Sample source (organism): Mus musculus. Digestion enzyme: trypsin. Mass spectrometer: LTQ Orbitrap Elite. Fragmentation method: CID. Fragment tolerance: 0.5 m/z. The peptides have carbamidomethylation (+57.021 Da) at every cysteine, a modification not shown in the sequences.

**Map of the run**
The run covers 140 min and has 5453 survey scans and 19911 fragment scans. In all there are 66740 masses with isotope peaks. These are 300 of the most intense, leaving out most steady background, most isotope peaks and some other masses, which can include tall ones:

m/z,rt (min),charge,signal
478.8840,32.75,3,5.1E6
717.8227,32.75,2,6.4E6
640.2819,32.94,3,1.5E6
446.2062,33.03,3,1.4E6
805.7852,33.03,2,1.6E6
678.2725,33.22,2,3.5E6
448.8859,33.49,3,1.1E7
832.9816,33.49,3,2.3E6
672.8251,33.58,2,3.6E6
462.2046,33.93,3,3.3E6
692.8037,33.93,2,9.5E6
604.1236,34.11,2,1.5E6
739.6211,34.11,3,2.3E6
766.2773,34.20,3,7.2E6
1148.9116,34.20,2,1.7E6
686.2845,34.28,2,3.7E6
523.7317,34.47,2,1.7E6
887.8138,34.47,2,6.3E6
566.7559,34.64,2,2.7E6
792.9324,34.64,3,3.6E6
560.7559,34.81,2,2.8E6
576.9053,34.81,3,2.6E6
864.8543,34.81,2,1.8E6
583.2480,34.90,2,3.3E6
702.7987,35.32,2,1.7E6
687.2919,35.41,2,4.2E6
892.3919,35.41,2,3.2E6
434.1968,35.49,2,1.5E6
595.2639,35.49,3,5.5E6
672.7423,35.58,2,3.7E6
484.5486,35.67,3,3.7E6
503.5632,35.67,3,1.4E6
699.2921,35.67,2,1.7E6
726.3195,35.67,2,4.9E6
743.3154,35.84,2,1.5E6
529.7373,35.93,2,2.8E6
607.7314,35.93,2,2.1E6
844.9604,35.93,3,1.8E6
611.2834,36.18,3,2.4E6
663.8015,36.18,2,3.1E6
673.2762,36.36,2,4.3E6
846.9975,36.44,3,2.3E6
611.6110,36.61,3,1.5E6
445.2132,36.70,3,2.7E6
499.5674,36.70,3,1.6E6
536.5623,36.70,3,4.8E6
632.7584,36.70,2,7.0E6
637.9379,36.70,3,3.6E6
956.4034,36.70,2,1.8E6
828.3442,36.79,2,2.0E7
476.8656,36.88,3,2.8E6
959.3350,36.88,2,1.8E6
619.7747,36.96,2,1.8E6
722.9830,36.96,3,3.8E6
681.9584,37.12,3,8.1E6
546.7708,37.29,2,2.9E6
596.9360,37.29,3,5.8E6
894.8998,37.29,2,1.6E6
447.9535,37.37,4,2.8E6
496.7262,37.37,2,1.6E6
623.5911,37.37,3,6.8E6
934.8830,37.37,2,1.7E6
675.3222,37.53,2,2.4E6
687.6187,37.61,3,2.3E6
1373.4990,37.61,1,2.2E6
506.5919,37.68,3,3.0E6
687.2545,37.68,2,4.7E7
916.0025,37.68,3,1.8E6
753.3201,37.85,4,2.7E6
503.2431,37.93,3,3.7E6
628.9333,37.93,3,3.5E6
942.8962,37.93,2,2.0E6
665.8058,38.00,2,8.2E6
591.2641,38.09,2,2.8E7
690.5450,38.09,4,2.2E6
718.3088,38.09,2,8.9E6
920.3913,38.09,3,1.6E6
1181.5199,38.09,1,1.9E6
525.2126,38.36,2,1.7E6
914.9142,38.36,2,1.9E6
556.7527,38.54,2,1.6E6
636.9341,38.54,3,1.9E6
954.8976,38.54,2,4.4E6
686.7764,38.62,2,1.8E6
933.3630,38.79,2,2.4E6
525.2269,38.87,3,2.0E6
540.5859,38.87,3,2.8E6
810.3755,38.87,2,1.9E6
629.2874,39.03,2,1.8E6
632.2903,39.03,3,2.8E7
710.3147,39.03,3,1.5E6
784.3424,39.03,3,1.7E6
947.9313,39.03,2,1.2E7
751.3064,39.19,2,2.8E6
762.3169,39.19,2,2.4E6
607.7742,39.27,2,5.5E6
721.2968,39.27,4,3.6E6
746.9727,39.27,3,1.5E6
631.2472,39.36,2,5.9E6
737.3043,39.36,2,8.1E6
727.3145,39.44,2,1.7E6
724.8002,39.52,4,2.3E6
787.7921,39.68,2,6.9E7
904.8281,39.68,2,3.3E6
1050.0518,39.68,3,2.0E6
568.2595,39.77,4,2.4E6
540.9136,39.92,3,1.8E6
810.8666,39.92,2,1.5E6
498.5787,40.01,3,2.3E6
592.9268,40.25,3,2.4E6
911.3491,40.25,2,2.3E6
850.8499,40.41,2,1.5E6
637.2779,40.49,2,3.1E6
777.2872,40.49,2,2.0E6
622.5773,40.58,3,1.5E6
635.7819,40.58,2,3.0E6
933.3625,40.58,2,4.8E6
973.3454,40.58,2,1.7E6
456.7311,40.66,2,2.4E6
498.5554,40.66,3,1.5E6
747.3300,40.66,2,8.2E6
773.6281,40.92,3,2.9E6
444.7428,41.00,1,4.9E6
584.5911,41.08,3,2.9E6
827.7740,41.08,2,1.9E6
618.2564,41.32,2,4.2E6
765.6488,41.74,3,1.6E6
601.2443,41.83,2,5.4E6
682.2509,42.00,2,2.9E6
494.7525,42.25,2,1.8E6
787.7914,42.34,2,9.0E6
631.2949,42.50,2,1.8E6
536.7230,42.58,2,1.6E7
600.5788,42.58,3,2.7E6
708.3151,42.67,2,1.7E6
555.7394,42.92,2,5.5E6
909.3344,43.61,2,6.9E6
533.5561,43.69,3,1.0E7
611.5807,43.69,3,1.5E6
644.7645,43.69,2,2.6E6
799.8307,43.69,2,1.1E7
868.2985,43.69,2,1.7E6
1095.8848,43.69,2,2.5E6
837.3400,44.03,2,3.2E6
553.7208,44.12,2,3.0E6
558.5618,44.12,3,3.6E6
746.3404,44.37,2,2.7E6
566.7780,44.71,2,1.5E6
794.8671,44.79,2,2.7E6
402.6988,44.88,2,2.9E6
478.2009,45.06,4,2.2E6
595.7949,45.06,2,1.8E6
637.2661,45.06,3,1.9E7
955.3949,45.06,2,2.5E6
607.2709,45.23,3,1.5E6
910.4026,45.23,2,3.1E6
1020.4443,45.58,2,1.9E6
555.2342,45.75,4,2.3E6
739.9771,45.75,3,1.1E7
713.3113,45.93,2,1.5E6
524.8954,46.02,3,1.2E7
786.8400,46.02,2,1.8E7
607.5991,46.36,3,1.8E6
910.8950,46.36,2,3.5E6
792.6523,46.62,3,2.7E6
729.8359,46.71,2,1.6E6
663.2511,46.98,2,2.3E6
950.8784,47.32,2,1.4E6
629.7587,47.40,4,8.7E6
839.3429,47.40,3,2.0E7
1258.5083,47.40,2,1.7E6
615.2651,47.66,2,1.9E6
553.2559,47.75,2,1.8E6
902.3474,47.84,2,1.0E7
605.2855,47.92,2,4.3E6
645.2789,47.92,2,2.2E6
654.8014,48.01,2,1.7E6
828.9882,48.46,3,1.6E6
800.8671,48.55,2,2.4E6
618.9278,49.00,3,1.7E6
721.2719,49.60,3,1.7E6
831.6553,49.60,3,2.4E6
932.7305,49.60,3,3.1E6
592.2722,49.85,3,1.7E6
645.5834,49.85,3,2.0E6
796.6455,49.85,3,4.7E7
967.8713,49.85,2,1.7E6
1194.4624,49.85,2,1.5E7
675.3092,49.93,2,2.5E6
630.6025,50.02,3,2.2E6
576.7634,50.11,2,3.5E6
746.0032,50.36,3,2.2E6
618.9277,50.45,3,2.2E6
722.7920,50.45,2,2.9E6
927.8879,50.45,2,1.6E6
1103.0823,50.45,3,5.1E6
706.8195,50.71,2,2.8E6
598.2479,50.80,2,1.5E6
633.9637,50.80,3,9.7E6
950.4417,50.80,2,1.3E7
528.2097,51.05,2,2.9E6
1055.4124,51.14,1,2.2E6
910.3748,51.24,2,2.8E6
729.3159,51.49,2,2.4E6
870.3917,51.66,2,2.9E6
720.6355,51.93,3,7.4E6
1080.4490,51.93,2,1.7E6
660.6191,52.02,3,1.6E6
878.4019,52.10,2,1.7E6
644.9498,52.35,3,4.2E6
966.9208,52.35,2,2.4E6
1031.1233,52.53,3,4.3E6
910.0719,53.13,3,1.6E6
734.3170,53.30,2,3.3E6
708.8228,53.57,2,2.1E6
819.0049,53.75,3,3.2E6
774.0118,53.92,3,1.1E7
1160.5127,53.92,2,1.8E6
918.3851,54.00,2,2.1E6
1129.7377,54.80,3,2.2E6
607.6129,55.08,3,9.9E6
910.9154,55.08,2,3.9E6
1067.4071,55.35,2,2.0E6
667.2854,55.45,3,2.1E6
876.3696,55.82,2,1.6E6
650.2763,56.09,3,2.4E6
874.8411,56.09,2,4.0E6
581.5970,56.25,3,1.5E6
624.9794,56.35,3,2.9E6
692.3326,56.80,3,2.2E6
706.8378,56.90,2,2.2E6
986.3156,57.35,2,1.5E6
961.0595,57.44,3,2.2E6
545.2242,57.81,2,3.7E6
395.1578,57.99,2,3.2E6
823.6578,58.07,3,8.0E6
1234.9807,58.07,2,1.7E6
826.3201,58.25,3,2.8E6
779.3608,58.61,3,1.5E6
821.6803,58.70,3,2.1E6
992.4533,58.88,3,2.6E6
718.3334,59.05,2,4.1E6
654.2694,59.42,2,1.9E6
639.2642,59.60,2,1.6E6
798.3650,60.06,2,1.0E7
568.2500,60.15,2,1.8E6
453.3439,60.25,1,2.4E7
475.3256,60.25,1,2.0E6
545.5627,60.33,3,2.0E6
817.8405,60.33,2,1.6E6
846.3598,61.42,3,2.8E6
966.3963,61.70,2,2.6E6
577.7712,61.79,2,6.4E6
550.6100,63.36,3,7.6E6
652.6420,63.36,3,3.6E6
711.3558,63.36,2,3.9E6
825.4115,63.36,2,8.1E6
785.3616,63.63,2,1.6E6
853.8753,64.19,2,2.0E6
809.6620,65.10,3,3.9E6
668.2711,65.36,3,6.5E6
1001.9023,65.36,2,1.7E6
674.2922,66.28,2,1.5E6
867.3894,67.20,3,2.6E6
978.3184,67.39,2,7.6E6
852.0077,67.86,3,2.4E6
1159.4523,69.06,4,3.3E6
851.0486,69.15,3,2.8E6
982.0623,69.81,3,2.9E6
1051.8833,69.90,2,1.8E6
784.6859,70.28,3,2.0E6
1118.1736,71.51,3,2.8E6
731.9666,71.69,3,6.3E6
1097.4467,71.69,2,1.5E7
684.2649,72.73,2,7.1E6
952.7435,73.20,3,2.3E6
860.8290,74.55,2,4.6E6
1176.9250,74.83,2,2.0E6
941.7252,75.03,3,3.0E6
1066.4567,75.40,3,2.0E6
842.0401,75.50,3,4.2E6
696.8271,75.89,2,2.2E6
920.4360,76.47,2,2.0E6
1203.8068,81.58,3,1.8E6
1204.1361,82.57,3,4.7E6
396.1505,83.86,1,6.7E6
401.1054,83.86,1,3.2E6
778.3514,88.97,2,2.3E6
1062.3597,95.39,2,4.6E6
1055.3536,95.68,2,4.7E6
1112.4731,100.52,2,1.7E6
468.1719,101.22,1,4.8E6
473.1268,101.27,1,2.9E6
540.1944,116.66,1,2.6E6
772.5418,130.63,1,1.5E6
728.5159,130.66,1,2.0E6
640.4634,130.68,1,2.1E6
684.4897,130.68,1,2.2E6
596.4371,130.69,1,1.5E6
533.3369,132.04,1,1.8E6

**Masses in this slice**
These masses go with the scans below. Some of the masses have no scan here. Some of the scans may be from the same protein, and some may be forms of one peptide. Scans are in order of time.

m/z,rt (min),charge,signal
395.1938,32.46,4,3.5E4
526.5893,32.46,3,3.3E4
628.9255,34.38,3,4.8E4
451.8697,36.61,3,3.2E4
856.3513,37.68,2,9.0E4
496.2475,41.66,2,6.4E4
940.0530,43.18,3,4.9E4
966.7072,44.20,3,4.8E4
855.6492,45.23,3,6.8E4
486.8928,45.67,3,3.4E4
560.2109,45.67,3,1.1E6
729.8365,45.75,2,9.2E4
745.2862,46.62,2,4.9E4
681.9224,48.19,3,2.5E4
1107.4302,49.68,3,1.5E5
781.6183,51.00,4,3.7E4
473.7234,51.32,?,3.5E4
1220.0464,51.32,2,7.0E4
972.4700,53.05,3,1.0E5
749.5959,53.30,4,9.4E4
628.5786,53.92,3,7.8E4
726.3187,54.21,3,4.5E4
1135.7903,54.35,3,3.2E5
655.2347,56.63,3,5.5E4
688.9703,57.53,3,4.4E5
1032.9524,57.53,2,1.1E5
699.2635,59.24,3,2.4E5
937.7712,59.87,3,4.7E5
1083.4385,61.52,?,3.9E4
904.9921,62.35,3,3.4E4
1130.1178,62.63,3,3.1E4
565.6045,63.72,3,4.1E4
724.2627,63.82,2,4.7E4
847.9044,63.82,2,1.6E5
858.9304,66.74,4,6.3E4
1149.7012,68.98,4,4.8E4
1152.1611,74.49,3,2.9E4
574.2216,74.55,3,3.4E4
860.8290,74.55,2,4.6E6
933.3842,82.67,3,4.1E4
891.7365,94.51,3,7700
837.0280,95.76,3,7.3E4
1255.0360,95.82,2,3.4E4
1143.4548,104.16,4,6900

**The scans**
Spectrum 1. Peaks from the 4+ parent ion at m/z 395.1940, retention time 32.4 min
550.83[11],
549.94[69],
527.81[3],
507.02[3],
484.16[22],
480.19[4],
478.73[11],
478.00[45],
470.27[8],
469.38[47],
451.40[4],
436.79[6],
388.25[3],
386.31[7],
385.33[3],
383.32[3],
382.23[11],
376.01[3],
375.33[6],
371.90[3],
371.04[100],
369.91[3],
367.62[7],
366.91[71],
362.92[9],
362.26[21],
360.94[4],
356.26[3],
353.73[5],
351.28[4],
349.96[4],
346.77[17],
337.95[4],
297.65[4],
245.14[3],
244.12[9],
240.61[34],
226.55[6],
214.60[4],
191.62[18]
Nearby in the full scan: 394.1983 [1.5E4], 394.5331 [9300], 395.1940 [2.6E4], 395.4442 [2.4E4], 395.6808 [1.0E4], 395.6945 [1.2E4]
Fragment assignments:
- 191.62: b3-H3PO4^2
- 240.61: b3^2 or b4-H3PO4^2
- 366.91: y10^3
- 371.04: precursor-H3PO4^4
- 382.23: b3-H3PO4
- 383.32: b3-H3PO4 13C
- 436.79: y8^2
- 478.00: b12^3
- 480.19: b3
- 549.94: y10^2
Peptide: RRS(ph)PEQGRPSAEK (90%)
From: Protein FAM117B (Fam117b, Q3U3E2)

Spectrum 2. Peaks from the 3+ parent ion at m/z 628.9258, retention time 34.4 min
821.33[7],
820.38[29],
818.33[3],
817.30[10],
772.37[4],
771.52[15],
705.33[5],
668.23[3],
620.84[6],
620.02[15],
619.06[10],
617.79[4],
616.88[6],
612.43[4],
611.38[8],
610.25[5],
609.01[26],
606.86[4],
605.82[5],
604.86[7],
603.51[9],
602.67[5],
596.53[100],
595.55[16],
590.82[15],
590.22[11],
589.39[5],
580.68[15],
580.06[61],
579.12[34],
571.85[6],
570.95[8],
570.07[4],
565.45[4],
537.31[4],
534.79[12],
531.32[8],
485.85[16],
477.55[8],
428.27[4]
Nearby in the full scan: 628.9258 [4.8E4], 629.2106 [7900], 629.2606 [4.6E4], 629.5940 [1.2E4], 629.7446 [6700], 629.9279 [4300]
Fragment assignments:
- 428.27: b7-H3PO4^2
- 485.85: b8-H3PO4^2
- 596.53: precursor-H3PO4^3
- 705.33: b11^2
- 771.52: b13-H3PO4^2
- 817.30: y7
- 818.33: y7 13C
- 820.38: b13^2
Peptide: RESRQES(ph)DPEDDDVK (60%); RES(ph)RQESDPEDDDVK (30%)
These differ only in where the modification sits.
From: Pinin (Pnn, O35691)

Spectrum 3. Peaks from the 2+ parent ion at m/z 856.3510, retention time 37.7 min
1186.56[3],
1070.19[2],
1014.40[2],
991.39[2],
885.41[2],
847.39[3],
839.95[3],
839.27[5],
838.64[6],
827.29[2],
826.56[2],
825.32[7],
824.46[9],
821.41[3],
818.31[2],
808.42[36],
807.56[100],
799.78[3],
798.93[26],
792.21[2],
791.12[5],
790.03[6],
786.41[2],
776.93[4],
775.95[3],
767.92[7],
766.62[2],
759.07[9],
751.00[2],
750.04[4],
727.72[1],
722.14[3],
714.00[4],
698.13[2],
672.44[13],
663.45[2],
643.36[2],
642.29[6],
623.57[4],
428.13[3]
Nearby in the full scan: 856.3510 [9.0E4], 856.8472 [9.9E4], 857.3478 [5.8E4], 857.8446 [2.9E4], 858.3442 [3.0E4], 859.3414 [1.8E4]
Fragment assignments:
- 428.13: b4-H3PO4
- 642.29: y5
- 643.36: y5 13C
- 698.13: b6
- 807.56: precursor-H3PO4^2
- 827.29: b7
- 847.39: precursor-H2O^2
- 1014.40: y8
- 1070.19: b9
- 1186.56: y10
Peptide: SRDS(ph)GDENEPIQER (35%); S(ph)RDSGDENEPIQER (30%)
These differ only in where the modification sits.
From: Palladin (Palld, Q9ET54), if the peptide is right

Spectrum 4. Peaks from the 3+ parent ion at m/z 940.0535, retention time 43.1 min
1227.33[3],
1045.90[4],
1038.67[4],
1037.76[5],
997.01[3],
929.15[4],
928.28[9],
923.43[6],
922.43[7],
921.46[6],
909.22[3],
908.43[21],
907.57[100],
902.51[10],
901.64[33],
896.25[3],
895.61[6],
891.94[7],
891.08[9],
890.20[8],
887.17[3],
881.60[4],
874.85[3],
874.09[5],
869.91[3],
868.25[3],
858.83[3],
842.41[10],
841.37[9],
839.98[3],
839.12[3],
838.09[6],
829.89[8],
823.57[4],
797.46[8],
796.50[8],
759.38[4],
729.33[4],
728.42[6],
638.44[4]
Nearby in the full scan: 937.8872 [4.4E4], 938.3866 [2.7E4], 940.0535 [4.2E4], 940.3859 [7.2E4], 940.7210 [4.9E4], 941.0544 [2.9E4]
Fragment assignments:
- 728.42: y6
- 796.50: y14^2
- 841.37: b8
- 901.64: y24^3
- 907.57: precursor-H3PO4^3
- 928.28: a9
- 997.01: b19-H3PO4^2
- 1227.33: b11
Peptide: DTDSTGS(ph)PDRDGMQPSPHEPPYHSK (30%); DTDS(ph)TGSPDRDGMQPSPHEPPYHSK (10%); DT(ph)DSTGSPDRDGMQPSPHEPPYHSK (5%); DTDST(ph)GSPDRDGMQPSPHEPPYHSK (5%)
These differ only in where the modification sits.
From: SH3-containing GRB2-like protein 3-interacting protein 1 (Sgip1, Q8VD37), if the peptide is right

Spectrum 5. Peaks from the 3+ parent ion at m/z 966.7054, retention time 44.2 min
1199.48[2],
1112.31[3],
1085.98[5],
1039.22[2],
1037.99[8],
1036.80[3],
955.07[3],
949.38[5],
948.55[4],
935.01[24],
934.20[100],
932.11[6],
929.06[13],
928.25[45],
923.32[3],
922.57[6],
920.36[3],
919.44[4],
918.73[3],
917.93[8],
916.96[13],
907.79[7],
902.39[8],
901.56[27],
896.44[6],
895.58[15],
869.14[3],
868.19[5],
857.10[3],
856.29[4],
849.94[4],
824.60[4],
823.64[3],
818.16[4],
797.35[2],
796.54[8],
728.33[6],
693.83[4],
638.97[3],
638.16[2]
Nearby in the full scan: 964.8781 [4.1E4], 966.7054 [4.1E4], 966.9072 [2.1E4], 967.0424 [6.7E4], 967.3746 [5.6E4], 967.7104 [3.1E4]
Fragment assignments:
- 728.33: y6
- 796.54: y14^2
- 895.58: b16-H2O^2
- 928.25: y24^3
- 932.11: y16^2
- 934.20: precursor-H3PO4^3
- 1036.80: b19-H3PO4^2
- 1037.99: y18^2
Peptide: DTDS(ph)TGS(ph)PDRDGMQPSPHEPPYHSK (35%); DT(ph)DSTGS(ph)PDRDGMQPSPHEPPYHSK (20%); DTDST(ph)GS(ph)PDRDGMQPSPHEPPYHSK (10%); DT(ph)DS(ph)TGSPDRDGMQPSPHEPPYHSK (5%)
These differ only in where the modification sits.
From: SH3-containing GRB2-like protein 3-interacting protein 1 (Sgip1, Q8VD37), if the peptide is right

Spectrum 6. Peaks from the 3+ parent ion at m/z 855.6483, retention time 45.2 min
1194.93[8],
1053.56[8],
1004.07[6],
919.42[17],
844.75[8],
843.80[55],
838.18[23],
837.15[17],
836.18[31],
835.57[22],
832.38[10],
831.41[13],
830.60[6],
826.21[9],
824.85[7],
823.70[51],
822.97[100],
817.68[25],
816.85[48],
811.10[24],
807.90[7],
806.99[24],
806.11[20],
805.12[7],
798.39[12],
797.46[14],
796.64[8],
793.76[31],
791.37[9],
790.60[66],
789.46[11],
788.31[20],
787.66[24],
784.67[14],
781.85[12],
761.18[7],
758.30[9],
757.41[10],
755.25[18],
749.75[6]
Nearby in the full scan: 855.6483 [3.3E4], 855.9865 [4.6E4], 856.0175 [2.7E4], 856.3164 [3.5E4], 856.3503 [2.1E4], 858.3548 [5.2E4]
Fragment assignments:
- 761.18: y21-H3PO4^3
- 790.60: y14^2
- 793.76: y21^3
- 822.97: precursor-H3PO4^3
- 836.18: y6
- 837.15: y6 13C
- 919.42: y16^2
- 1053.56: y18^2
Peptide: VSTGDTS(ph)PCGTEDSSPAS(ph)PMHER (30%); VSTGDTS(ph)PCGTEDSS(ph)PASPMHER (15%); VS(ph)TGDTSPCGTEDSSPAS(ph)PMHER (10%); VSTGDT(ph)SPCGTEDSSPAS(ph)PMHER (5%)
These differ only in where the modification sits.
From: Uncharacterized protein KIAA0930 homolog (Q3UE31), if the peptide is right

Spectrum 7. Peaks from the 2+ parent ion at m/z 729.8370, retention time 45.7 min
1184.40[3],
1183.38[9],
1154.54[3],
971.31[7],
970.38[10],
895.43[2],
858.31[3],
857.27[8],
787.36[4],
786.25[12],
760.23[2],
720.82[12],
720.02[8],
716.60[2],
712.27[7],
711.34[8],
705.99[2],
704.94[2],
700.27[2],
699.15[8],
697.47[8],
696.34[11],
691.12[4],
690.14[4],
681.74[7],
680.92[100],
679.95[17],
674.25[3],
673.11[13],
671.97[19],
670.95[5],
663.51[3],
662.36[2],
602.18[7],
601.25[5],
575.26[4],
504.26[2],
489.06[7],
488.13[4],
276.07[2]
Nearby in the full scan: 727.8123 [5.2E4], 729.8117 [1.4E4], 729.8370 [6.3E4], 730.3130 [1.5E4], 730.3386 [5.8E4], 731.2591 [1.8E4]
Fragment assignments:
- 276.07: y2
- 488.13: y4
- 489.06: b4
- 504.26: b5-H3PO4
- 575.26: b6-H3PO4
- 662.36: b7-H3PO4
- 680.92: precursor-H3PO4^2
- 699.15: y6
- 700.27: y6 13C
- 720.82: precursor-H2O^2
- 760.23: b7
- 786.25: y7
- 787.36: y7 13C
- 857.27: y8 or b8
- 970.38: y9 or b10-H3PO4
- 971.31: b9
- 1154.54: y11
- 1183.38: b11
- 1184.40: b11 13C
Peptide: HS(ph)AILASPNPDEK (99%)
From: Syntaxin-1A (Stx1a, O35526)

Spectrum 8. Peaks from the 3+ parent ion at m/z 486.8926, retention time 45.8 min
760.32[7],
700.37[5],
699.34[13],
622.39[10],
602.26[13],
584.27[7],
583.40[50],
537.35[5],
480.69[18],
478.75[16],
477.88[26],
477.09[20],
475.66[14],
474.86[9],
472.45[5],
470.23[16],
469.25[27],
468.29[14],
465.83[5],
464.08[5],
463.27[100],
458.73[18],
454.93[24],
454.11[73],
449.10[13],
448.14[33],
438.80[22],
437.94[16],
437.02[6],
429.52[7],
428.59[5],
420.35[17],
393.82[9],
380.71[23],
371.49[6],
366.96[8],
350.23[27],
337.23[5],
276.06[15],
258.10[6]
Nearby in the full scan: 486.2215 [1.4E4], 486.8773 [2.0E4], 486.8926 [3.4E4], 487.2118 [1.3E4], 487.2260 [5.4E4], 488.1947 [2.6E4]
Same neutral mass as scan 7, in a different charge state and at about the same time. The peaks in common include that scan's b7, y2 and y6.
Fragment assignments:
- 258.10: y2-H2O
- 276.06: y2
- 337.23: b6^2
- 350.23: y6^2
- 380.71: b7^2 or b8-H3PO4^2
- 393.82: y7^2
- 420.35: b8-H2O^2 or y8-H2O^2
- 454.11: precursor-H3PO4^3
- 583.40: b11-H2O^2
- 602.26: y5 or b5
- 699.34: y6
- 700.37: y6 13C
- 760.32: b7
Peptide: HS(ph)AILASPNPDEK (70%); HSAILAS(ph)PNPDEK (25%)
These differ only in where the modification sits.
From: Syntaxin-1A (Stx1a, O35526)

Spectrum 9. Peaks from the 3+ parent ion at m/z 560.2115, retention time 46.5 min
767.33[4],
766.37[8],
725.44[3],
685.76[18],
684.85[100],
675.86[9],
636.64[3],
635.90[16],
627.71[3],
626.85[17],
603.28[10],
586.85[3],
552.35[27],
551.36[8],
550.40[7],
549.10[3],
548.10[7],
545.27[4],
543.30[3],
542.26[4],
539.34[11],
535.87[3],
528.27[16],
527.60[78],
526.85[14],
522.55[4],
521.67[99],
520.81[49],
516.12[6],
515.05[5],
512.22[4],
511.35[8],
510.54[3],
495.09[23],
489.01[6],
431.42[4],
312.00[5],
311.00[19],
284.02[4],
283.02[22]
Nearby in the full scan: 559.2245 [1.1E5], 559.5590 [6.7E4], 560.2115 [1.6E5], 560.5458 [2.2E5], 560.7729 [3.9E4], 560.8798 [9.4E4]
Fragment assignments:
- 283.02: a2
- 311.00: b2
- 431.42: b8-H3PO4^2
- 516.12: y9^2
- 527.60: precursor-H3PO4^3
- 603.28: y11^2 or b10-H2O^2
- 635.90: y12-H3PO4^2
- 675.86: y12-H2O^2
- 684.85: y12^2
- 766.37: y13^2
Peptide: FYYSSGS(ph)SS(ph)PTHAK (25%); FYYSSGSS(ph)S(ph)PTHAK (20%); FYYSS(ph)GSSS(ph)PTHAK (10%); FYYSSGSSS(ph)PT(ph)HAK (10%)
These differ only in where the modification sits.
From: Claudin-11 (Cldn11, Q60771), if the peptide is right

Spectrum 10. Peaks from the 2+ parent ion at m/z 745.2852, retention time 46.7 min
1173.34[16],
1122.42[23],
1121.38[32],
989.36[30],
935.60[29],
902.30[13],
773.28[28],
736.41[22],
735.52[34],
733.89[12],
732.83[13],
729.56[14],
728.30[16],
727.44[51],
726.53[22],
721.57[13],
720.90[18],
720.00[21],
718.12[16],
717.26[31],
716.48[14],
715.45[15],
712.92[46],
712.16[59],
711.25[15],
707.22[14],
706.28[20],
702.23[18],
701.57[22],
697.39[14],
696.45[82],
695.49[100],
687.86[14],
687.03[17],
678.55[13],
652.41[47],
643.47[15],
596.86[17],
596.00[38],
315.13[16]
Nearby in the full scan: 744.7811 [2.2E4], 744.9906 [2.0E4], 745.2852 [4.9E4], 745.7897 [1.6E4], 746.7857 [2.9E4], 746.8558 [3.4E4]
Fragment assignments:
- 652.41: y10^2
- 702.23: y5
- 717.26: b6
- 718.12: b6 13C
- 773.28: y6
- 902.30: y7
- 989.36: y8
Peptide: GEWQSEAQDT(ph)MK (99%)
From: Gamma-aminobutyric acid type B receptor subunit 1 (Gabbr1, Q9WV18)

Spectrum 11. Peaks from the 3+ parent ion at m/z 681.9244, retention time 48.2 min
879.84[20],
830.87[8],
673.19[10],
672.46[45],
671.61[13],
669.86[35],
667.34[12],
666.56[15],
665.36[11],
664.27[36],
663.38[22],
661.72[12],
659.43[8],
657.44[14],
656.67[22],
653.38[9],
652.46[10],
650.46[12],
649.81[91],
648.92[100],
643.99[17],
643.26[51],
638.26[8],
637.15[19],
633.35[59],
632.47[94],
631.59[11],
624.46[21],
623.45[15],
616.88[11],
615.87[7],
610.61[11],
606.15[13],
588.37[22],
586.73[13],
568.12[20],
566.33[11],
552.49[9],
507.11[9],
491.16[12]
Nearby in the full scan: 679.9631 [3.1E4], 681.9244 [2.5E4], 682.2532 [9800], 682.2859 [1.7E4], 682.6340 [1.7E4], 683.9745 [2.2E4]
Fragment assignments:
- 491.16: y5
- 606.15: y6
- 648.92: precursor-H3PO4^3
- 673.19: b7
Peptide: AKSPSSDS(ph)WT(ph)CADASTGR (10%); AKS(ph)PSSDSWT(ph)CADASTGR (10%); AKSPSSDS(ph)WTCADAS(ph)TGR (5%); AKS(ph)PSSDSWTCADAS(ph)TGR (5%)
These differ only in where the modification sits.
From: ADP-ribosylation factor GTPase-activating protein 1 (Arfgap1, Q9EPJ9), if the peptide is right

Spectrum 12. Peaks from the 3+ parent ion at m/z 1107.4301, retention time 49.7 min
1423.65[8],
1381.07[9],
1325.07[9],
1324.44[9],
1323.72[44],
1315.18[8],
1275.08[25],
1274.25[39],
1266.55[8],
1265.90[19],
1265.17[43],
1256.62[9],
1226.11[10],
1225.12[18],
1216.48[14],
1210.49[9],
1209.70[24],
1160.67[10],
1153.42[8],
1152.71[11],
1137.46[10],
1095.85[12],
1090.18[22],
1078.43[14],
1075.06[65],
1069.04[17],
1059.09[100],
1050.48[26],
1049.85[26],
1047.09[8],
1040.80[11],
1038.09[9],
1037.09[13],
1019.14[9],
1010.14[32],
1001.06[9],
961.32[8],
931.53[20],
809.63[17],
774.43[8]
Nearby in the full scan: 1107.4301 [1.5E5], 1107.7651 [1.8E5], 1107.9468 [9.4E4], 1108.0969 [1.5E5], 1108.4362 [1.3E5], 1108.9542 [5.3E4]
Fragment assignments:
- 774.43: b7
- 931.53: y15^2
- 1075.06: precursor-H3PO4^3
- 1095.85: y18^2
- 1152.71: y19^2
- 1160.67: y20-H3PO4^2
- 1209.70: y20^2
- 1225.12: y21-H3PO4^2
- 1265.17: y21-H2O^2
- 1274.25: y21^2
- 1323.72: y22^2
- 1423.65: y24^2
Peptide: TEDESLVENNDNVDETEGS(ph)EEEDRENDK (60%); TEDESLVENNDNVDET(ph)EGSEEEDRENDK (30%)
These differ only in where the modification sits.
From: Isoform 2 of Nuclear autoantigenic sperm protein (Nasp, Q99MD9-2)

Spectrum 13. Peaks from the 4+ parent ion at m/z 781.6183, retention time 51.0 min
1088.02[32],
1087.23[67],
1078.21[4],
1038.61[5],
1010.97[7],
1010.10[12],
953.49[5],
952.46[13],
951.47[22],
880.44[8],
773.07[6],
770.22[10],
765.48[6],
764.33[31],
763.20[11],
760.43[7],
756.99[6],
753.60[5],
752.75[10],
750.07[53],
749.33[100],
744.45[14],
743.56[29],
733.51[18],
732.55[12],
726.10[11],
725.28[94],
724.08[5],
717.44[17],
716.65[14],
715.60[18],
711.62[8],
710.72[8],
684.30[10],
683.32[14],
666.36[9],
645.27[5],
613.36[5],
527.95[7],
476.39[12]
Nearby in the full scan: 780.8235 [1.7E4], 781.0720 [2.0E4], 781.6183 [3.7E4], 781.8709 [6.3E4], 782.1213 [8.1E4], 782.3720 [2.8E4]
Fragment assignments:
- 476.39: b11^2
- 613.36: b7
- 725.28: y21^3
- 750.07: b17^2
- 764.33: y15-H3PO4^2 or b9-NH3
- 880.44: b10
- 951.47: b11
- 952.46: b11 13C
- 1010.10: y19^2
- 1087.23: y21^2
Peptide: KAEAAAAPAVAPGPAQPGHVS(ph)PTPATTS(ph)PGEK (55%); KAEAAAAPAVAPGPAQPGHVSPT(ph)PATTS(ph)PGEK (10%); KAEAAAAPAVAPGPAQPGHVS(ph)PT(ph)PATTSPGEK (5%); KAEAAAAPAVAPGPAQPGHVS(ph)PTPATT(ph)SPGEK (5%)
These differ only in where the modification sits.
From: Numb-like protein (Numbl, O08919), if the peptide is right

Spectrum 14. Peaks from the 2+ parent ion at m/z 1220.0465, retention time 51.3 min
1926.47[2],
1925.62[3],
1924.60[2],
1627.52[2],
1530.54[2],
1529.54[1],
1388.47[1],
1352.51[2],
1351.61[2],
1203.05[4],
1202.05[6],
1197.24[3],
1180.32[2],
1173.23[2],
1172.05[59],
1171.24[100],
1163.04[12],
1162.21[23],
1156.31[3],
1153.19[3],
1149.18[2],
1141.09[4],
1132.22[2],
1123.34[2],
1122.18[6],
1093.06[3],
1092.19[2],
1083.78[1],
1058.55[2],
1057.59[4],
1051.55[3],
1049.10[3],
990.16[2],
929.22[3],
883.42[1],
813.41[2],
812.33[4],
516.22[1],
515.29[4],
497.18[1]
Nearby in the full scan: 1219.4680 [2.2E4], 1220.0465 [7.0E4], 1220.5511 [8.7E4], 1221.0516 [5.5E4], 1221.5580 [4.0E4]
Fragment assignments:
- 515.29: y5
- 516.22: y5 13C
- 812.33: y8
- 813.41: y8 13C
- 883.42: y9
- 990.16: b10-H3PO4
- 1051.55: y11
- 1057.59: y21^2
- 1141.09: y22^2
- 1171.24: precursor-H3PO4^2
- 1388.47: b13
- 1529.54: b16-H3PO4
- 1627.52: b16
Peptide: TGS(ph)QEGTSMEGSRPAAPAEPGTLK (75%); T(ph)GSQEGTSMEGSRPAAPAEPGTLK (5%)
These differ only in where the modification sits.
From: Protein HID1 (Hid1, Q8R1F6), if the peptide is right

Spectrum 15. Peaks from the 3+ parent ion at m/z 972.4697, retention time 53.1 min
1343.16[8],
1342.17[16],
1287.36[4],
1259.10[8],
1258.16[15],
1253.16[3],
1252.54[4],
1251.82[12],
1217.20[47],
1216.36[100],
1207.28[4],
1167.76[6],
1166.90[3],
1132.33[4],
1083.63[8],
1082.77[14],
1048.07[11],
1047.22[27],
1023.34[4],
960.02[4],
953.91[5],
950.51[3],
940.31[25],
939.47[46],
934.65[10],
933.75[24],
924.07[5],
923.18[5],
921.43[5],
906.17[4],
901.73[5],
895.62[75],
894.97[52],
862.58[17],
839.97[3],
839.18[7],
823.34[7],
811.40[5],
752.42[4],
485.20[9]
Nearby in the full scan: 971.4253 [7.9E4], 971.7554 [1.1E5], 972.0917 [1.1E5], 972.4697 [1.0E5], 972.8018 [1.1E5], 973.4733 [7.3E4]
Fragment assignments:
- 485.20: b6
- 752.42: b9
- 823.34: b10
- 939.47: precursor-H3PO4^3
- 950.51: y9-NH3
- 1047.22: y21^2
- 1082.77: y22^2
- 1132.33: y23^2
- 1207.28: y25-H2O^2
- 1216.36: y25^2
- 1251.82: y26^2
- 1252.54: y12
- 1287.36: y27^2
Peptide: AEAAAAPAVAPGPAQPGHVSPTPATTS(ph)PGEK (40%); AEAAAAPAVAPGPAQPGHVS(ph)PTPATTSPGEK (30%); AEAAAAPAVAPGPAQPGHVSPT(ph)PATTSPGEK (10%); AEAAAAPAVAPGPAQPGHVSPTPATT(ph)SPGEK (5%)
These differ only in where the modification sits.
From: Numb-like protein (Numbl, O08919)

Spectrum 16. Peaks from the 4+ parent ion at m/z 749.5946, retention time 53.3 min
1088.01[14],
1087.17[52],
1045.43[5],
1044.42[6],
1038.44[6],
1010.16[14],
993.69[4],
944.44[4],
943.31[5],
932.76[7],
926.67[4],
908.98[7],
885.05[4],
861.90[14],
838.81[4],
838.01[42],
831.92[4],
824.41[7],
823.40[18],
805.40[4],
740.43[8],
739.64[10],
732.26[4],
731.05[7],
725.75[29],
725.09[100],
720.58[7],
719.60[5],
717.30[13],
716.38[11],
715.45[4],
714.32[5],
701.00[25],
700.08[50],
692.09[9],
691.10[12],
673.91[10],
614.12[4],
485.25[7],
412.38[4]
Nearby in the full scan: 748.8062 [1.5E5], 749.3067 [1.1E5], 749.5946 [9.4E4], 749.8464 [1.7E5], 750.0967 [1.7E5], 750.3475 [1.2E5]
Fragment assignments:
- 485.25: b6
- 673.91: y19^3
- 714.32: b17^2
- 716.38: y13^2 or y22-H3PO4^3
- 725.09: precursor-H3PO4^4
- 823.40: b10
- 824.41: b10 13C
- 838.01: y25^3
- 861.90: y16^2
- 1010.16: y19^2
- 1087.17: y21^2
Peptide: AEAAAAPAVAPGPAQPGHVS(ph)PTPATTS(ph)PGEK (50%); AEAAAAPAVAPGPAQPGHVS(ph)PT(ph)PATTSPGEK (15%); AEAAAAPAVAPGPAQPGHVSPT(ph)PATTS(ph)PGEK (10%); AEAAAAPAVAPGPAQPGHVS(ph)PTPATT(ph)SPGEK (5%)
These differ only in where the modification sits.
From: Numb-like protein (Numbl, O08919), if the peptide is right

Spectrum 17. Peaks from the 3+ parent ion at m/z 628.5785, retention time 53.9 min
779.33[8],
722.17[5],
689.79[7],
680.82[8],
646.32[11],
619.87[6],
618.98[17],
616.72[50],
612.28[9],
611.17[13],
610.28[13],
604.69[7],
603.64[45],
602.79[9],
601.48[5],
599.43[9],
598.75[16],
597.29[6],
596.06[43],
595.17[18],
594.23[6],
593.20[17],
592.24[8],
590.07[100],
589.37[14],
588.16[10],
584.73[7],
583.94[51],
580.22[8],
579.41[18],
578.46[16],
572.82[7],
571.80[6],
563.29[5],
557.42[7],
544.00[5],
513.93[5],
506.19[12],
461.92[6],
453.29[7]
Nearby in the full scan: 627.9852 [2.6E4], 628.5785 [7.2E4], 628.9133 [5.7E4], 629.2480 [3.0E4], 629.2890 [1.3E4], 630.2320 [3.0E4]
Fragment assignments:
- 453.29: y9-H3PO4^2
- 506.19: y4
- 593.20: y5
- 596.06: precursor-H3PO4^3
- 722.17: y6
- 779.33: y7
Peptide: THS(ph)TSSSIGS(ph)GESPFSR (10%); THSTSSS(ph)IGS(ph)GESPFSR (10%); T(ph)HSTSSSIGS(ph)GESPFSR (10%); THSTSS(ph)SIGS(ph)GESPFSR (10%)
These differ only in where the modification sits.
From: Protein NDRG3 (Ndrg3, Q9QYF9), if the peptide is right

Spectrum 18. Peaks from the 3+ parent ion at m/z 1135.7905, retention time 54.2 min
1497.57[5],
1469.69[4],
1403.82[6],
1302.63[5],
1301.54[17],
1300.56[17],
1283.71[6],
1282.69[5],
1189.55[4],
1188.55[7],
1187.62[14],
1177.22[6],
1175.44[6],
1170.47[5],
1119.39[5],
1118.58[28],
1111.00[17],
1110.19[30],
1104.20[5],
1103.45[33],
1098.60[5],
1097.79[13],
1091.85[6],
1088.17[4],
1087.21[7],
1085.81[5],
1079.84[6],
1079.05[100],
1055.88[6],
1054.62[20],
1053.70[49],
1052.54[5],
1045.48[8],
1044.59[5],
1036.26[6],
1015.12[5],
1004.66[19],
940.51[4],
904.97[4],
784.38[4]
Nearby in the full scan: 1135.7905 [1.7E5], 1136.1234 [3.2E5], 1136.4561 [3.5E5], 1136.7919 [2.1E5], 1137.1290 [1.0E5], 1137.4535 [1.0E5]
Fragment assignments:
- 904.97: y15^2
- 1004.66: y17^2 or y18-H3PO4^2
- 1036.26: y8
- 1053.70: y18^2
- 1103.45: precursor-H3PO4^3
- 1110.19: y19^2
- 1170.47: b11-NH3
- 1187.62: b11
- 1188.55: b11 13C
- 1300.56: b12
- 1403.82: y24^2
Peptide: QADVADQQTTELPAENGETENQS(ph)PAS(ph)EEEK (50%); QADVADQQTTELPAENGET(ph)ENQS(ph)PASEEEK (5%)
These differ only in where the modification sits.
From: Non-histone chromosomal protein HMG-14 (Hmgn1, P18608), if the peptide is right

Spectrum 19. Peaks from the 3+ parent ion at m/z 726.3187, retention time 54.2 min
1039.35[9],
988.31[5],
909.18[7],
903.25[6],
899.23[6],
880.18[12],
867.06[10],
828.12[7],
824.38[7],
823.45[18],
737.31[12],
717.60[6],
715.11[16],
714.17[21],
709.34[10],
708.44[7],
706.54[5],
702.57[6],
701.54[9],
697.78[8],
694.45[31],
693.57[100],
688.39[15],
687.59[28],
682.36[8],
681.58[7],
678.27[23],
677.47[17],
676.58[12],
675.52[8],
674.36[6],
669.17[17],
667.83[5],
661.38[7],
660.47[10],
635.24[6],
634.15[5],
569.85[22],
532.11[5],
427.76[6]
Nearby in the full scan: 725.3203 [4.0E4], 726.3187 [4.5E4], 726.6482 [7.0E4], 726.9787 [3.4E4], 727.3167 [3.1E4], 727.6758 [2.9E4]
Fragment assignments:
- 532.11: b5
- 569.85: y10^2
- 675.52: b14^2
- 677.47: y13-H3PO4^2 or y12^2
- 693.57: precursor-H3PO4^3
- 708.44: b7-H2O
- 823.45: b8 or y15^2
- 828.12: y6
- 867.06: y16^2
- 899.23: y7
- 1039.35: b10
Peptide: MAIESPPPSEPAAAECQS(ph)PK (65%)
From: Caskin-1 (Caskin1, Q6P9K8), if the peptide is right

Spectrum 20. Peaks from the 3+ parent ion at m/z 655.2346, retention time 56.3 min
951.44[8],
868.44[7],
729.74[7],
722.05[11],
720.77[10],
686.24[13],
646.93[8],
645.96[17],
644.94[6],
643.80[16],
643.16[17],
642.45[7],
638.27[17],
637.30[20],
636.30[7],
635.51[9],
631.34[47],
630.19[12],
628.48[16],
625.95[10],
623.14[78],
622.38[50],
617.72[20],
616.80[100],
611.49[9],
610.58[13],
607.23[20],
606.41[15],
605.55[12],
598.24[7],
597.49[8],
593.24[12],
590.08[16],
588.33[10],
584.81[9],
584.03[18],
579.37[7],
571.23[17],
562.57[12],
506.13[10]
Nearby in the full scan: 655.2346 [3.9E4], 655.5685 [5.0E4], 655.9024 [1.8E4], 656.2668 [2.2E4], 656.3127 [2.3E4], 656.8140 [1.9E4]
Fragment assignments: no assignments
Peptide: no peptide assigned

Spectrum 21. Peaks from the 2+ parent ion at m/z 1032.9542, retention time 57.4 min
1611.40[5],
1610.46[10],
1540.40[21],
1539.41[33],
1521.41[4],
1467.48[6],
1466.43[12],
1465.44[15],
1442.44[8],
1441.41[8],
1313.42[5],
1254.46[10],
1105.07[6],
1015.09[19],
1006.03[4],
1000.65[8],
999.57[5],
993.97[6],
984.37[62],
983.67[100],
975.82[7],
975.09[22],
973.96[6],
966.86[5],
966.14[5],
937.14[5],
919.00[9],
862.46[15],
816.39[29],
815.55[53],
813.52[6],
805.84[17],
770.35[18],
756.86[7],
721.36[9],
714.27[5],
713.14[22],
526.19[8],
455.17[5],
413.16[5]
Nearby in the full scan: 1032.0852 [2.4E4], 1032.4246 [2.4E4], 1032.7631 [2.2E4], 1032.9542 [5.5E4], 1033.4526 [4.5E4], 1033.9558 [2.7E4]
Fragment assignments:
- 455.17: b4
- 526.19: b5
- 713.14: y7
- 714.27: y7 13C
- 721.36: y14-H3PO4^2
- 756.86: y15-H3PO4^2
- 770.35: y14^2
- 805.84: y15^2
- 813.52: y16-H3PO4^2
- 862.46: y16^2
- 919.00: y17^2
- 937.14: y9
- 975.82: y18^2
- 983.67: precursor-H3PO4^2
- 1254.46: b12-H3PO4
- 1313.42: y12
- 1441.41: y14-H3PO4
- 1442.44: y13
- 1521.41: y14-H2O
- 1539.41: y14
- 1540.40: y14 13C
- 1610.46: y15
- 1611.40: y15 13C
Peptide: DIILAPESCEGS(ph)PSSAHSK (85%)
From: Lethal(2) giant larvae protein homolog 1 (Llgl1, Q80Y17)

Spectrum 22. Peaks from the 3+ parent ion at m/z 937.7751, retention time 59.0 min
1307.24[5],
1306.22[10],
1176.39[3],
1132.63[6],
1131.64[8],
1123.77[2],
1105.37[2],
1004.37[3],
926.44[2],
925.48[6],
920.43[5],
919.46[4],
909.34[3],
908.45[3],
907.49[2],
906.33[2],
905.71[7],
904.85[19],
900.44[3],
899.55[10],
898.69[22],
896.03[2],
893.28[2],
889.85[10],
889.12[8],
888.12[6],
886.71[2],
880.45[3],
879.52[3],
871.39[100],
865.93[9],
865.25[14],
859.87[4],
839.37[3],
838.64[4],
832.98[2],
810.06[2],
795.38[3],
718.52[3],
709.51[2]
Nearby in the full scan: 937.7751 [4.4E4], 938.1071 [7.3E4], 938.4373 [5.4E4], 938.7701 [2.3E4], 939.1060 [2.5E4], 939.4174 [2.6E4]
Fragment assignments:
- 865.25: y25-H2O^3
- 871.39: y25^3
- 904.85: b17^2
- 1004.37: y10
- 1105.37: y11
- 1131.64: y22^2
- 1176.39: y12
- 1306.22: y25^2
Peptide: TVPAT(ph)PPRTGS(ph)PLTVATGNDQAATEAK (55%); T(ph)VPATPPRTGS(ph)PLTVATGNDQAATEAK (10%); TVPAT(ph)PPRTGSPLT(ph)VATGNDQAATEAK (10%); TVPAT(ph)PPRT(ph)GSPLTVATGNDQAATEAK (5%)
These differ only in where the modification sits.
From: SH3-containing GRB2-like protein 3-interacting protein 1 (Sgip1, Q8VD37), if the peptide is right

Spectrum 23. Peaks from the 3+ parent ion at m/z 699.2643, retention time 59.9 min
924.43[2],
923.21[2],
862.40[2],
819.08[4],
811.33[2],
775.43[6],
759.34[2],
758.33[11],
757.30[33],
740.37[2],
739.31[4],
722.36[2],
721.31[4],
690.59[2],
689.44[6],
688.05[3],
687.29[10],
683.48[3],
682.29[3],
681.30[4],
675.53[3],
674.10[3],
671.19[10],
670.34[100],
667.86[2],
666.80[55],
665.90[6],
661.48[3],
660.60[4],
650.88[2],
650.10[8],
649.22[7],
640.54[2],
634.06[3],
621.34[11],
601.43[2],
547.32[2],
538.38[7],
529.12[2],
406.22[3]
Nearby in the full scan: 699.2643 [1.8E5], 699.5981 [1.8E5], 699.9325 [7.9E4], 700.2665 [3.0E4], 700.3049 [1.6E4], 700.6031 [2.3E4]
Fragment assignments:
- 538.38: y9^2
- 621.34: y11-H3PO4^2
- 666.80: precursor-H3PO4^3
- 670.34: y11^2
- 739.31: b8-H2O
- 740.37: b8-H2O 13C
- 757.30: b8
- 758.33: b8 13C
- 811.33: y7
- 862.40: y15^2
Peptide: MGPSSSPIPS(ph)PS(ph)PS(ph)PTDSK (55%); MGPSSSPIPS(ph)PS(ph)PSPTDS(ph)K (15%); MGPSSSPIPS(ph)PS(ph)PSPT(ph)DSK (5%)
These differ only in where the modification sits.
From: Protein kinase C gamma type (Prkcg, P63318), if the peptide is right

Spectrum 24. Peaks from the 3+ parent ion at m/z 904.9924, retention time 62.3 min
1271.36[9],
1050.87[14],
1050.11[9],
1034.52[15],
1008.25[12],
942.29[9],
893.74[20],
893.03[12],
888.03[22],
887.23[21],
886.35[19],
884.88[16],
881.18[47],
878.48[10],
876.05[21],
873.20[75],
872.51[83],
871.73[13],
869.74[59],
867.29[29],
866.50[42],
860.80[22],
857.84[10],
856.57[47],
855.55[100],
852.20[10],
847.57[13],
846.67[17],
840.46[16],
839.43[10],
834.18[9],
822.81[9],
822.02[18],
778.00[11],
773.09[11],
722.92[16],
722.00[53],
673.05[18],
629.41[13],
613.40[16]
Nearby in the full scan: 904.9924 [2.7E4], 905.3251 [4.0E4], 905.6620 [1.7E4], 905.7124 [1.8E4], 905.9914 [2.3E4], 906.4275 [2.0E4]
Fragment assignments:
- 673.05: y12-H3PO4^2 or y17^3
- 722.00: y12^2
- 773.09: y14-H3PO4^2
- 822.02: y14^2
- 872.51: precursor-H3PO4^3
- 886.35: y15^2
- 942.29: b8
- 1008.25: y17^2
- 1050.11: b18^2 or y18-H2O^2
- 1271.36: b11
Peptide: DGS(ph)EQTDEEAEGPFS(ph)DDEMVTHK (30%); DGS(ph)EQTDEEAEGPFSDDEMVT(ph)HK (15%); DGSEQT(ph)DEEAEGPFS(ph)DDEMVTHK (10%); DGSEQT(ph)DEEAEGPFSDDEMVT(ph)HK (5%)
These differ only in where the modification sits.
From: Receptor expression-enhancing protein 3 (Reep3, Q99KK1), if the peptide is right

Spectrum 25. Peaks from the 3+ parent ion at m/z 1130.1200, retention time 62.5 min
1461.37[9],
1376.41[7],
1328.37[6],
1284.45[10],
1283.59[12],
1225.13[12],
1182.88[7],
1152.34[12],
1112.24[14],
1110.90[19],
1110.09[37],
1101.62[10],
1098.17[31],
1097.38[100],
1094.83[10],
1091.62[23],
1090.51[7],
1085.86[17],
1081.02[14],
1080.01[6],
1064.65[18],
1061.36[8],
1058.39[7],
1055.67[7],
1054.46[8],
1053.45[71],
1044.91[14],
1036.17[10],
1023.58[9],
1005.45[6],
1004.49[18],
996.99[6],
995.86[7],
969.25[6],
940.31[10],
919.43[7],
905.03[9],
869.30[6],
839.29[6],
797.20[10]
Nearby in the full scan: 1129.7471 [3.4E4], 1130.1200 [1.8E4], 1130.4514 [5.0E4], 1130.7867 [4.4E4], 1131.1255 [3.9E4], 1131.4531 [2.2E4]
Fragment assignments:
- 839.29: b8
- 869.30: y7
- 905.03: y15^2
- 940.31: b9
- 969.25: y16^2
- 995.86: y17-H2O^2
- 1004.49: y18-H3PO4^2 or y17^2
- 1036.17: y8
- 1053.45: y18^2
- 1097.38: precursor-H3PO4^3
- 1110.09: y19^2
- 1152.34: b11-H2O
- 1225.13: y21^2
- 1283.59: b12
- 1284.45: b12 13C
- 1461.37: y25^2
Peptide: (pyro)-QADVADQQTTELPAENGETENQS(ph)PAS(ph)EEEK (80%); (pyro)-QADVADQQTTELPAENGET(ph)ENQS(ph)PASEEEK (5%)
These differ only in where the modification sits.
From: Non-histone chromosomal protein HMG-14 (Hmgn1, P18608)

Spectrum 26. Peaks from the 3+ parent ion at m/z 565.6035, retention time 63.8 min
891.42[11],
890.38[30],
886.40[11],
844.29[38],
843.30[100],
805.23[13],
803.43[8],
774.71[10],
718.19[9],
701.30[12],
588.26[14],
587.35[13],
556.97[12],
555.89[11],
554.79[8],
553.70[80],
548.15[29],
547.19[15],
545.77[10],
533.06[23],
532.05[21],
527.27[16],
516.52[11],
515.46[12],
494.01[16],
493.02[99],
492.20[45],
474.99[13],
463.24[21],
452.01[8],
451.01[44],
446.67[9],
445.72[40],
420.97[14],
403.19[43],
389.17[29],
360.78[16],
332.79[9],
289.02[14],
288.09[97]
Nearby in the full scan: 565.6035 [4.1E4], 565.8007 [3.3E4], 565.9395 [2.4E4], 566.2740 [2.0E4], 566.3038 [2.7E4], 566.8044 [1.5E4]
Fragment assignments:
- 403.19: b8^2
- 445.72: y8^2
- 533.06: precursor-H3PO4^3
- 545.77: b11-H2O^2
- 587.35: y5
- 718.19: b14^2
- 774.71: b15^2 or y15-H2O^2
- 803.43: y7
- 805.23: b8
- 890.38: y8
- 891.42: y8 13C
Peptide: QAQS(ph)PGGVSSEVEVLK (90%)
From: Liprin-alpha-3 (Ppfia3, P60469)

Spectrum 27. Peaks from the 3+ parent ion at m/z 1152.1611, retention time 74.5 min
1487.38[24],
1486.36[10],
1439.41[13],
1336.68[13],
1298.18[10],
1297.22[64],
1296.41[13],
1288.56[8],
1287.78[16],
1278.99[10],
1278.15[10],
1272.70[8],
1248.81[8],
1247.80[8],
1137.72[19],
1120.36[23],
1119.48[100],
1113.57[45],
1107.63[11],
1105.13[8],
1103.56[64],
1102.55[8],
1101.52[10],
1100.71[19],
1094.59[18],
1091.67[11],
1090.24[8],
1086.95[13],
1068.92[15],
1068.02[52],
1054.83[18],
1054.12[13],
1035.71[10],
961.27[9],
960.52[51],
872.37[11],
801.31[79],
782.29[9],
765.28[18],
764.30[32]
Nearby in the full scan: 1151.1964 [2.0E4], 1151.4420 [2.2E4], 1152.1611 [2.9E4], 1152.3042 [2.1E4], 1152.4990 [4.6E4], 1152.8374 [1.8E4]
Fragment assignments: no assignments
Peptide: no confident match

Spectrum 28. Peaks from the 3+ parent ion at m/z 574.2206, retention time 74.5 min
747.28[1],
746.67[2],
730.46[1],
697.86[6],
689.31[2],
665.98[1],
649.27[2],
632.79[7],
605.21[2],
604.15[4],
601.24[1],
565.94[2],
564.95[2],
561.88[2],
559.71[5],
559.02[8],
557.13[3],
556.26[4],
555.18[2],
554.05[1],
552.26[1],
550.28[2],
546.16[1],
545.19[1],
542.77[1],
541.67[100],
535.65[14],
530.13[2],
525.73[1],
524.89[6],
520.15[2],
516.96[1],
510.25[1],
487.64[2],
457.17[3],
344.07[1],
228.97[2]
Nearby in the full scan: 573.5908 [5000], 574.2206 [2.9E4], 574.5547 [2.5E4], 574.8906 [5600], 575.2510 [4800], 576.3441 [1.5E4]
Fragment assignments:
- 457.17: b4
- 541.67: precursor-H3PO4^3
- 550.28: y9-H2O^2
- 559.02: y9^2
- 604.15: b5
- 605.21: b5 13C
- 632.79: y10^2
- 697.86: y12-H3PO4^2
- 746.67: y12^2
Peptide: DIDLFGS(ph)DEEEEDK (99%)
From: Elongation factor 1-delta (Eef1d, P57776)

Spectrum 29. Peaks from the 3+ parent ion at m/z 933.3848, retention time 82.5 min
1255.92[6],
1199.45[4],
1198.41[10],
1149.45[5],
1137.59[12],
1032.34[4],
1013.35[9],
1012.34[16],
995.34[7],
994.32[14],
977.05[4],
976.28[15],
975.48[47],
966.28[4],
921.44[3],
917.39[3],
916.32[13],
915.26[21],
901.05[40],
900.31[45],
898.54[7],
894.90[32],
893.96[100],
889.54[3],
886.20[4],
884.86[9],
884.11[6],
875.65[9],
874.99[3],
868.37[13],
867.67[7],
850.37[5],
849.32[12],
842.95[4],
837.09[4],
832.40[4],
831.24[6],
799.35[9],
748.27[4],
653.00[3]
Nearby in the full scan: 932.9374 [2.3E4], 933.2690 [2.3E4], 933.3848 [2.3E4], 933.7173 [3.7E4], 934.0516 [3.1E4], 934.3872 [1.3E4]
Fragment assignments:
- 849.32: b7
- 850.37: b7 13C
- 868.37: b15-H3PO4^2
- 884.86: y14-H2O^2
- 893.96: y14^2
- 900.31: precursor-H3PO4^3
- 975.48: y15^2
- 994.32: b8-H2O
- 995.34: b8-H2O 13C
- 1012.34: b8
- 1013.35: b8 13C
- 1137.59: y18^2
Peptide: YTPYPNLYPDQS(ph)PSEDWTMEER (55%)
From: H(+)/Cl(-) exchange transporter 6 (Clcn6, O35454), if the peptide is right

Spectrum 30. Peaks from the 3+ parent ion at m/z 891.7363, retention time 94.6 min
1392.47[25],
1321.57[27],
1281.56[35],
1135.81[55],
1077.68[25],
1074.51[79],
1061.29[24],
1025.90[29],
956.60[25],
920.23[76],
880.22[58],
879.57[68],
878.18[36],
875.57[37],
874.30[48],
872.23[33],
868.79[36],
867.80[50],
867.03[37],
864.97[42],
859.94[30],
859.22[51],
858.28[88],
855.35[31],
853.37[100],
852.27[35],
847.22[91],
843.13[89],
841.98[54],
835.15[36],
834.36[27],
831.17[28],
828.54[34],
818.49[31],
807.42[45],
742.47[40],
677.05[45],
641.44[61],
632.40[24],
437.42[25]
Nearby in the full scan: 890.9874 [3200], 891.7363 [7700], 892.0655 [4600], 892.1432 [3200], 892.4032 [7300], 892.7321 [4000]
Fragment assignments:
- 437.42: b4
- 632.40: y11-H2O^2
- 641.44: y11^2
- 677.05: y12^2
- 742.47: y6
- 834.36: b8-H3PO4
- 835.15: b7
- 843.13: y7
- 867.03: b16-H3PO4^2
- 920.23: y16^2
- 956.60: y8
- 1025.90: b19-H3PO4^2
- 1061.29: b9
- 1074.51: b19^2
- 1281.56: y11
- 1321.57: b11
- 1392.47: b12
Peptide: TSTFCGT(ph)PEFLAPEVLTDTSYTR (60%); TS(ph)TFCGTPEFLAPEVLTDTSYTR (15%); TST(ph)FCGTPEFLAPEVLTDTSYTR (5%)
These differ only in where the modification sits.
From: Serine/threonine-protein kinase N1 (Pkn1, P70268)

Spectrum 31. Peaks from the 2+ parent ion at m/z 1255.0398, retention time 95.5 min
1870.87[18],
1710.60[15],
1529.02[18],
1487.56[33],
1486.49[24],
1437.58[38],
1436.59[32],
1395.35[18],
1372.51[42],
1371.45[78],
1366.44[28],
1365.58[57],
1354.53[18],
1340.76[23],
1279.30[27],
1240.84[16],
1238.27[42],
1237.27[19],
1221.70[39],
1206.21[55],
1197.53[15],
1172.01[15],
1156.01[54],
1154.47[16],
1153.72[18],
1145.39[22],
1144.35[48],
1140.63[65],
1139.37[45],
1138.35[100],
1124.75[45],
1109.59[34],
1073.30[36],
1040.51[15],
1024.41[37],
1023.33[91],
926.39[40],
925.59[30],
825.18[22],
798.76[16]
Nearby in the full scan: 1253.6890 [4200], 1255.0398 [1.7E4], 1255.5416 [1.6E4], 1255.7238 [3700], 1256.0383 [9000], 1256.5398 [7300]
Fragment assignments:
- 825.18: y6
- 926.39: y7
- 1023.33: y8
- 1024.41: y8 13C
- 1040.51: y9-H3PO4
- 1073.30: b9
- 1138.35: y9
- 1139.37: y9 13C
- 1144.35: b10
- 1145.39: b10 13C
- 1197.53: y20^2
- 1206.21: precursor-H3PO4^2
- 1354.53: b12-NH3
- 1365.58: y11
- 1366.44: y11 13C
- 1371.45: b12
- 1372.51: b12 13C
- 1436.59: y12
- 1486.49: b13
- 1870.87: b16
Peptide: DEDDVEQELANLDPTWVES(ph)PK (90%)
From: SRSF protein kinase 2 (Srpk2, O54781)

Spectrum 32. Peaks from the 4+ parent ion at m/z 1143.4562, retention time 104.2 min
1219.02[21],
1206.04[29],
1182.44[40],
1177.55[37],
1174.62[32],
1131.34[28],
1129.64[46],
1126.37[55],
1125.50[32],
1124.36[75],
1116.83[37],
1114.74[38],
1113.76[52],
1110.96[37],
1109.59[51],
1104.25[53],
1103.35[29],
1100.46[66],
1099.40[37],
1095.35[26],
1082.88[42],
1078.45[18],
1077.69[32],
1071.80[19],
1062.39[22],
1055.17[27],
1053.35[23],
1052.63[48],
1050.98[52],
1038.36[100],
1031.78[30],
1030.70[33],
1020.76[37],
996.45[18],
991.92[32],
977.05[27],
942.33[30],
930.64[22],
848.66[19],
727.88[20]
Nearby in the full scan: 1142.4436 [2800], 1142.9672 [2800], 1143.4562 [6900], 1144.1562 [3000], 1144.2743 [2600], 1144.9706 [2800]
Fragment assignments: no assignments
Peptide: unassigned

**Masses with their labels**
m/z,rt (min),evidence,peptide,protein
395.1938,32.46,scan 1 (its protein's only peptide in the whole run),RRS(ph)PEQGRPSAEK,Fam117b (rests on one peptide)
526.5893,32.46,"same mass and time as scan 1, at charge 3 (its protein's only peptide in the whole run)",RRS(ph)PEQGRPSAEK,Fam117b (rests on one peptide)
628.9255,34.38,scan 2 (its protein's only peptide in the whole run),RESRQES(ph)DPEDDDVK (site uncertain),Pnn (rests on one peptide)
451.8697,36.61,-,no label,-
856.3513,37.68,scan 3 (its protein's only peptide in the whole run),SRDS(ph)GDENEPIQER (only a guess),"Palld, if the peptide is right (rests on one peptide)"
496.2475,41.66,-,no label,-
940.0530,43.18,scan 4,DTDSTGS(ph)PDRDGMQPSPHEPPYHSK (only a guess),"Sgip1, if the peptide is right"
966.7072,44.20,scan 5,DTDS(ph)TGS(ph)PDRDGMQPSPHEPPYHSK (only a guess),"Sgip1, if the peptide is right"
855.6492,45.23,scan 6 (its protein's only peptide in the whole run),VSTGDTS(ph)PCGTEDSSPAS(ph)PMHER (only a guess),"Uncharacterized protein KIAA0930 homolog (Q3UE31), if the peptide is right (rests on one peptide)"
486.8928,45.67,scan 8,HS(ph)AILASPNPDEK (site uncertain),Stx1a
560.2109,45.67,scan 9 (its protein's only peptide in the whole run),FYYSSGS(ph)SS(ph)PTHAK (only a guess),"Cldn11, if the peptide is right (rests on one peptide)"
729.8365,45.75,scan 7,HS(ph)AILASPNPDEK,Stx1a
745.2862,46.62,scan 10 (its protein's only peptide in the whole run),GEWQSEAQDT(ph)MK,Gabbr1 (rests on one peptide)
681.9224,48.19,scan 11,AKSPSSDS(ph)WT(ph)CADASTGR (only a guess),"Arfgap1, if the peptide is right"
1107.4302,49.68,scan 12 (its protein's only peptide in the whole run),TEDESLVENNDNVDETEGS(ph)EEEDRENDK (site uncertain),Nasp (rests on one peptide)
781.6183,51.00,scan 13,KAEAAAAPAVAPGPAQPGHVS(ph)PTPATTS(ph)PGEK (uncertain),"Numbl, if the peptide is right"
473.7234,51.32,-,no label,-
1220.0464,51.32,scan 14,TGS(ph)QEGTSMEGSRPAAPAEPGTLK (uncertain),"Hid1, if the peptide is right"
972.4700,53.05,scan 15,AEAAAAPAVAPGPAQPGHVSPTPATTS(ph)PGEK (site uncertain),Numbl
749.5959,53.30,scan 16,AEAAAAPAVAPGPAQPGHVS(ph)PTPATTS(ph)PGEK (only a guess),"Numbl, if the peptide is right"
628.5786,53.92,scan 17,THS(ph)TSSSIGS(ph)GESPFSR (only a guess),"Ndrg3, if the peptide is right"
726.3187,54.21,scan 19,MAIESPPPSEPAAAECQS(ph)PK (uncertain),"Caskin1, if the peptide is right"
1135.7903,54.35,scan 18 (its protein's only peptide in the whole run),QADVADQQTTELPAENGETENQS(ph)PAS(ph)EEEK (uncertain),"Hmgn1, if the peptide is right (rests on one peptide)"
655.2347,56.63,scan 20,no label,-
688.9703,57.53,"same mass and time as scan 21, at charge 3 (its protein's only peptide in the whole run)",DIILAPESCEGS(ph)PSSAHSK,Llgl1 (rests on one peptide)
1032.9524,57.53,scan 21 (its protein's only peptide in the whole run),DIILAPESCEGS(ph)PSSAHSK,Llgl1 (rests on one peptide)
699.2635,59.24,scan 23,MGPSSSPIPS(ph)PS(ph)PS(ph)PTDSK (uncertain),"Prkcg, if the peptide is right"
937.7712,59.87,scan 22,TVPAT(ph)PPRTGS(ph)PLTVATGNDQAATEAK (uncertain),"Sgip1, if the peptide is right"
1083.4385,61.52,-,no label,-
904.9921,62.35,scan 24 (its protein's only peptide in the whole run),DGS(ph)EQTDEEAEGPFS(ph)DDEMVTHK (only a guess),"Reep3, if the peptide is right (rests on one peptide)"
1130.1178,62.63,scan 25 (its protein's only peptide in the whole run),(pyro)-QADVADQQTTELPAENGETENQS(ph)PAS(ph)EEEK (site uncertain),Hmgn1 (rests on one peptide)
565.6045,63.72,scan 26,QAQS(ph)PGGVSSEVEVLK,Ppfia3
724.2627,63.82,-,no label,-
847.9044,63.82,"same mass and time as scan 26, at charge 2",QAQS(ph)PGGVSSEVEVLK,Ppfia3
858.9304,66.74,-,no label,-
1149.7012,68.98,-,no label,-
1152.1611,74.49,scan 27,no label,-
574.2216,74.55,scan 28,DIDLFGS(ph)DEEEEDK,Eef1d
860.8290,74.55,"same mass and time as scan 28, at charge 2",DIDLFGS(ph)DEEEEDK,Eef1d
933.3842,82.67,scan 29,YTPYPNLYPDQS(ph)PSEDWTMEER (uncertain),"Clcn6, if the peptide is right"
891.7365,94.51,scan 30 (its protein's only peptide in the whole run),TSTFCGT(ph)PEFLAPEVLTDTSYTR (site uncertain),Pkn1 (rests on one peptide)
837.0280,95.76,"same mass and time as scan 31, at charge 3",DEDDVEQELANLDPTWVES(ph)PK,Srpk2
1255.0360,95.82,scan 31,DEDDVEQELANLDPTWVES(ph)PK,Srpk2
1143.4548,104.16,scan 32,no label,-